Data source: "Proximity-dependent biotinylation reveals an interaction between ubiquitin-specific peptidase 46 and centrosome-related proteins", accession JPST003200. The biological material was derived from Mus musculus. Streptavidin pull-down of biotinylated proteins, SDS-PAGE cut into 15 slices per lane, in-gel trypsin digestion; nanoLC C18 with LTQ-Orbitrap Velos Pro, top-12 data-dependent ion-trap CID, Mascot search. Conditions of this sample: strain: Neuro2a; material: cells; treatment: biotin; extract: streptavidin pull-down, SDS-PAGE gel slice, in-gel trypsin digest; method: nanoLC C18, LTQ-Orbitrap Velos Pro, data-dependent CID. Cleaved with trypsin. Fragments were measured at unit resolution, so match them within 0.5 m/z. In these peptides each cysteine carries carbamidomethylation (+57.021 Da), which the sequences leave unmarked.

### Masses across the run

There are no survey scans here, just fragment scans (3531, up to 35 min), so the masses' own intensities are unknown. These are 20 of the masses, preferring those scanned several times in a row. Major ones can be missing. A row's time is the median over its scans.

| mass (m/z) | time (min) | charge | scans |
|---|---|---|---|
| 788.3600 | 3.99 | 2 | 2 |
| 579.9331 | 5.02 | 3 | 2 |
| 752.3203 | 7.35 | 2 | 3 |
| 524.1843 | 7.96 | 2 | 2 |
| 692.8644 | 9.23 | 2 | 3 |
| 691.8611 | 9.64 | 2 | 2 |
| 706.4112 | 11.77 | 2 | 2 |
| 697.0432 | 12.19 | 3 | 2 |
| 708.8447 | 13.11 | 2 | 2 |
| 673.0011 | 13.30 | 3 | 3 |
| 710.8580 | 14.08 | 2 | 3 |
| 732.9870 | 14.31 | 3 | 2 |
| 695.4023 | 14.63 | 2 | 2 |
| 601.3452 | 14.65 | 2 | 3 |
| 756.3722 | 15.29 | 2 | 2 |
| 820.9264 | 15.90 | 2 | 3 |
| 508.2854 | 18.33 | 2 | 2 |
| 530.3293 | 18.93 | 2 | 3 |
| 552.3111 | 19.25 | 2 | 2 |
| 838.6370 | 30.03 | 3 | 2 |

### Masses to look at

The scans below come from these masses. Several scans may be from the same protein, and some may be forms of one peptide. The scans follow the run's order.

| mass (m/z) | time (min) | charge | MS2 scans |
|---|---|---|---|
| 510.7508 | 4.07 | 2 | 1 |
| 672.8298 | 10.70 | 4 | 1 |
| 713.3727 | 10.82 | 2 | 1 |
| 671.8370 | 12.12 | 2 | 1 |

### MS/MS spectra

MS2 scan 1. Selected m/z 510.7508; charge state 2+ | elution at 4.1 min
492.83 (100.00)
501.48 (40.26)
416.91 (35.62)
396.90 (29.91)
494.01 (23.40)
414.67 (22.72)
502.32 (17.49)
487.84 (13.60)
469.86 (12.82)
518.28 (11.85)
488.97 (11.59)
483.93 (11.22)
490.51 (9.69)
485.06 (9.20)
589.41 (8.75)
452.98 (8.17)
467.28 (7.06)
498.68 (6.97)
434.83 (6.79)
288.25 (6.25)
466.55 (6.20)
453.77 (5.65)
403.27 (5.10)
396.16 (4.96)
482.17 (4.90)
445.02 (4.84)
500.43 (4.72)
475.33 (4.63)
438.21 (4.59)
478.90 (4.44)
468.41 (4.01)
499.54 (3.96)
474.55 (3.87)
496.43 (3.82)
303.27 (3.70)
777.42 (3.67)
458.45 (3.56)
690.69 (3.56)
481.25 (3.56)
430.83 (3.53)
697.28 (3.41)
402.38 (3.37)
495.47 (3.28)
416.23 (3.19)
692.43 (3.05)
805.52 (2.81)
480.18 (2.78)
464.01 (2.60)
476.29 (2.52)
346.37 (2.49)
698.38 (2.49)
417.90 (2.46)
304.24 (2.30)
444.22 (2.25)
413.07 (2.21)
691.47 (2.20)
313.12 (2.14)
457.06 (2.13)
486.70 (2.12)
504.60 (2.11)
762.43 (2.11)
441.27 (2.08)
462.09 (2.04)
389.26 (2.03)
Ions assigned:
y2 +IR	288.25
y4 +TE	518.28
y5 +A	589.41
y7 +ST	777.42
b3-18	313.12
precursor-18^2	501.48
Proposed sequence: ENSTATEIR
Estimated probability: 0.70
Source protein: MAP3K12-binding inhibitory protein 1 (Mbip, Q99LQ1), if the peptide is right

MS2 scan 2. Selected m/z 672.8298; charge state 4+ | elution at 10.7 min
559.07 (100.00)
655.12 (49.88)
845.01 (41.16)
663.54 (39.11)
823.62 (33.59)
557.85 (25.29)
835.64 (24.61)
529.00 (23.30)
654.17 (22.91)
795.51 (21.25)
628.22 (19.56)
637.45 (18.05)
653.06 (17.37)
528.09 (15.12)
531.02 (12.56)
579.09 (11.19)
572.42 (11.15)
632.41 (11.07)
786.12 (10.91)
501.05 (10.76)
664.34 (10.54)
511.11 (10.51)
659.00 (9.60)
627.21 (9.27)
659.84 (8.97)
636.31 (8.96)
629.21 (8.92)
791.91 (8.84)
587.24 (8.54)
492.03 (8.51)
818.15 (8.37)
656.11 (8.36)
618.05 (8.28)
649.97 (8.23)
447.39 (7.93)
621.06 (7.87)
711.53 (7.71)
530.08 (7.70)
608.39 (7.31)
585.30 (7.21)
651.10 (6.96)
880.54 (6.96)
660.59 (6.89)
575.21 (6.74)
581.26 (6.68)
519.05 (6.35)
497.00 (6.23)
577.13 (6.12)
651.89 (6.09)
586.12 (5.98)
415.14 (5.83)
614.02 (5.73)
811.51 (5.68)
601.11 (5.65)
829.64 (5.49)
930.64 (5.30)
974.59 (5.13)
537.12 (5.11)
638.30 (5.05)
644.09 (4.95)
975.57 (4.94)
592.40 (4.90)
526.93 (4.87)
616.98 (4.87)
Ions assigned:
y13^2	637.45
y16^2 +DNS	795.51
y17^2 +V	845.01
y18^2 +A	880.54
y20^2 +ST	974.59
y6-18	627.21
Proposed sequence: ALLASTAISTAVDNSGSGDKPSSVSHSE
Estimated probability: 0.99
Source protein: MAGE family member A13 (Magea13, Q99PA7)

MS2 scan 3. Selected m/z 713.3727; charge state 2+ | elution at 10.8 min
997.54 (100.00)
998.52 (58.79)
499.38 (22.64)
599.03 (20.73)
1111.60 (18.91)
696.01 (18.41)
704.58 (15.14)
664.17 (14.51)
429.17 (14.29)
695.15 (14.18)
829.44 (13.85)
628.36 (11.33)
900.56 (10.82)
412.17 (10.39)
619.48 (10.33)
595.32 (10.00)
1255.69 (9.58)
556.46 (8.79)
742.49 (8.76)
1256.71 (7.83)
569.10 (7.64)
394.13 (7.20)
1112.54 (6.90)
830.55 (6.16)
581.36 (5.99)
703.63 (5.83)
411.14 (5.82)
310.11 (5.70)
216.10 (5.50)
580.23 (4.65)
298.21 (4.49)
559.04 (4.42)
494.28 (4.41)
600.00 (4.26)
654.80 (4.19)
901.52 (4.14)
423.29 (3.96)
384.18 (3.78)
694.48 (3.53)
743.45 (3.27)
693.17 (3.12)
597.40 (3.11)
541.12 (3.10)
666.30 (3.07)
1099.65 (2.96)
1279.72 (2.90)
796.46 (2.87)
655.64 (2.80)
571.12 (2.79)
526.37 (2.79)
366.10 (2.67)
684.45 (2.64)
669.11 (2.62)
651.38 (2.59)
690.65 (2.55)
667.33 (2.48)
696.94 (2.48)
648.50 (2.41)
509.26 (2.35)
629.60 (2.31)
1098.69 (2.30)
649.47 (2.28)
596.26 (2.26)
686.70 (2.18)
Ions assigned:
y2 +YK	310.11
y3 +L	423.29
y4 +A	494.28
y5 +T	595.32
y6 +F	742.49
y7 +S	829.44
y8 +A	900.56
y9 +P	997.54
y9^2	499.38
y10 +N	1111.60
y10^2	556.46
y12 +GS	1255.69
y12^2	628.36
y13^2 +A	664.17
b5	429.17
b6 +P	526.37
b7 +A	597.40
b8 +S	684.45
b13	1279.72
y12-18^2	619.48
b5-18	411.14
b5-17	412.17
b6-17	509.26
b7-17	580.23
b8-18	666.30
b12-18	1098.69
b12-17	1099.65
precursor-18^2	704.58
y5 M+1	596.26
y6 M+1	743.45
y7 M+1	830.55
y8 M+1	901.52
y9 M+1	998.52
y10 M+1	1112.54
y12 M+1	1256.71
Proposed sequence: VAGSNPASFTALYK
Estimated probability: 0.99
Source protein: MAGE family member A13 (Magea13, Q99PA7)

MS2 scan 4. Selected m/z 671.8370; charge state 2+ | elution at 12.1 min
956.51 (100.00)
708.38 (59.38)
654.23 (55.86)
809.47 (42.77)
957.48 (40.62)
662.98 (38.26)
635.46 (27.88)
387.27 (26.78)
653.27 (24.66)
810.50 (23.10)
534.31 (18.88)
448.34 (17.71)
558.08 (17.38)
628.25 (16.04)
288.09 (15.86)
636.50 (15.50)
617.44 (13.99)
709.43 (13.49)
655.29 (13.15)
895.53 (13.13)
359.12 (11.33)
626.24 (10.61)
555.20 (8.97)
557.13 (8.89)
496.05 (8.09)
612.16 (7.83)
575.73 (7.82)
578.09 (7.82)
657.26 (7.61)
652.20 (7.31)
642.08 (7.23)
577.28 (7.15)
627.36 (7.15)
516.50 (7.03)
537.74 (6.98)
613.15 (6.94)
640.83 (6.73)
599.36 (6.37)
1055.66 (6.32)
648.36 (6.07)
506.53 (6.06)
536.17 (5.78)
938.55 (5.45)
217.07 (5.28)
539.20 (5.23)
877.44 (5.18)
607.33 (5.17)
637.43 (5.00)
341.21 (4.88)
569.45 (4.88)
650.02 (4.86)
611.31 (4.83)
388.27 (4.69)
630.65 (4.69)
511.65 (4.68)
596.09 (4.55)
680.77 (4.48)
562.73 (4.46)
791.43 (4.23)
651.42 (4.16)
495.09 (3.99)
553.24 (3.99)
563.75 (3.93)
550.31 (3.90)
Ions assigned:
y4	448.34
y5 +Y	611.31
y6 +P	708.38
y7 +T	809.47
y8 +F	956.51
y9 +V	1055.66
b2 +TD	217.07
b3 +A	288.09
b4 +V	387.27
b5 +F	534.31
b6 +T	635.46
b8 +PY	895.53
y7-18	791.43
y8-18	938.55
b6-18	617.44
b8-18	877.44
a6	607.33
precursor-18^2	662.98
b4 M+1	388.27
y6 M+1	709.43
y7 M+1	810.50
y8 M+1	957.48
Proposed sequence: TDAVFTPYPGFK
Estimated probability: 0.99
Source protein: MAP3K12-binding inhibitory protein 1 (Mbip, Q99LQ1)

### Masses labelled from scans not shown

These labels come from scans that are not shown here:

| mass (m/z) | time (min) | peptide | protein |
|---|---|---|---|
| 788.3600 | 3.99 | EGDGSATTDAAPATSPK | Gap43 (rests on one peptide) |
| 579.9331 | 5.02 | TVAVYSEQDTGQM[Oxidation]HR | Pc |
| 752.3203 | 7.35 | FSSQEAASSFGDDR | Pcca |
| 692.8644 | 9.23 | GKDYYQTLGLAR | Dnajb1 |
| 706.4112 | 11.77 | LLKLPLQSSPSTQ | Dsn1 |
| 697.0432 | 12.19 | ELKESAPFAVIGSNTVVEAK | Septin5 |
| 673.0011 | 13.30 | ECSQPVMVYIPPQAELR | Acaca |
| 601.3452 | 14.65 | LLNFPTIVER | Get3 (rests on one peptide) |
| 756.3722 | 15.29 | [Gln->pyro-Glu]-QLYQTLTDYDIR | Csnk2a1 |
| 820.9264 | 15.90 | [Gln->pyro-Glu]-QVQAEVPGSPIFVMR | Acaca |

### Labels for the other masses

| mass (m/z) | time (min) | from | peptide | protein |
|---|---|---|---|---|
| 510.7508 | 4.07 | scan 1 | ENSTATEIR (uncertain) | Mbip, if the peptide is right |
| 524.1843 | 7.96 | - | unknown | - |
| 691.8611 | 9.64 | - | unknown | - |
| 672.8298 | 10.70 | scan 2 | ALLASTAISTAVDNSGSGDKPSSVSHSE | Magea13 |
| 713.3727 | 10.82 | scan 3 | VAGSNPASFTALYK | Magea13 |
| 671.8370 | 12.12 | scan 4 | TDAVFTPYPGFK | Mbip |
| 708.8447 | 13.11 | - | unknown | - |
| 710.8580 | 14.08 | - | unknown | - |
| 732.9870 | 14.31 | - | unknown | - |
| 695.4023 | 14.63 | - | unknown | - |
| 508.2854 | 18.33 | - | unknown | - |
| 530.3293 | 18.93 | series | likely an ethoxylated polymer, in a series 44.026 Da apart in neutral mass | - |
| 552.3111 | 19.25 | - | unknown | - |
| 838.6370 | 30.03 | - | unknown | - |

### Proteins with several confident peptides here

- Scans 2 and 3: 2 peptides of MAGE family member A13 (Magea13, Q99PA7). These scans cover residues 268-281 and 293-320 of its 320 residues.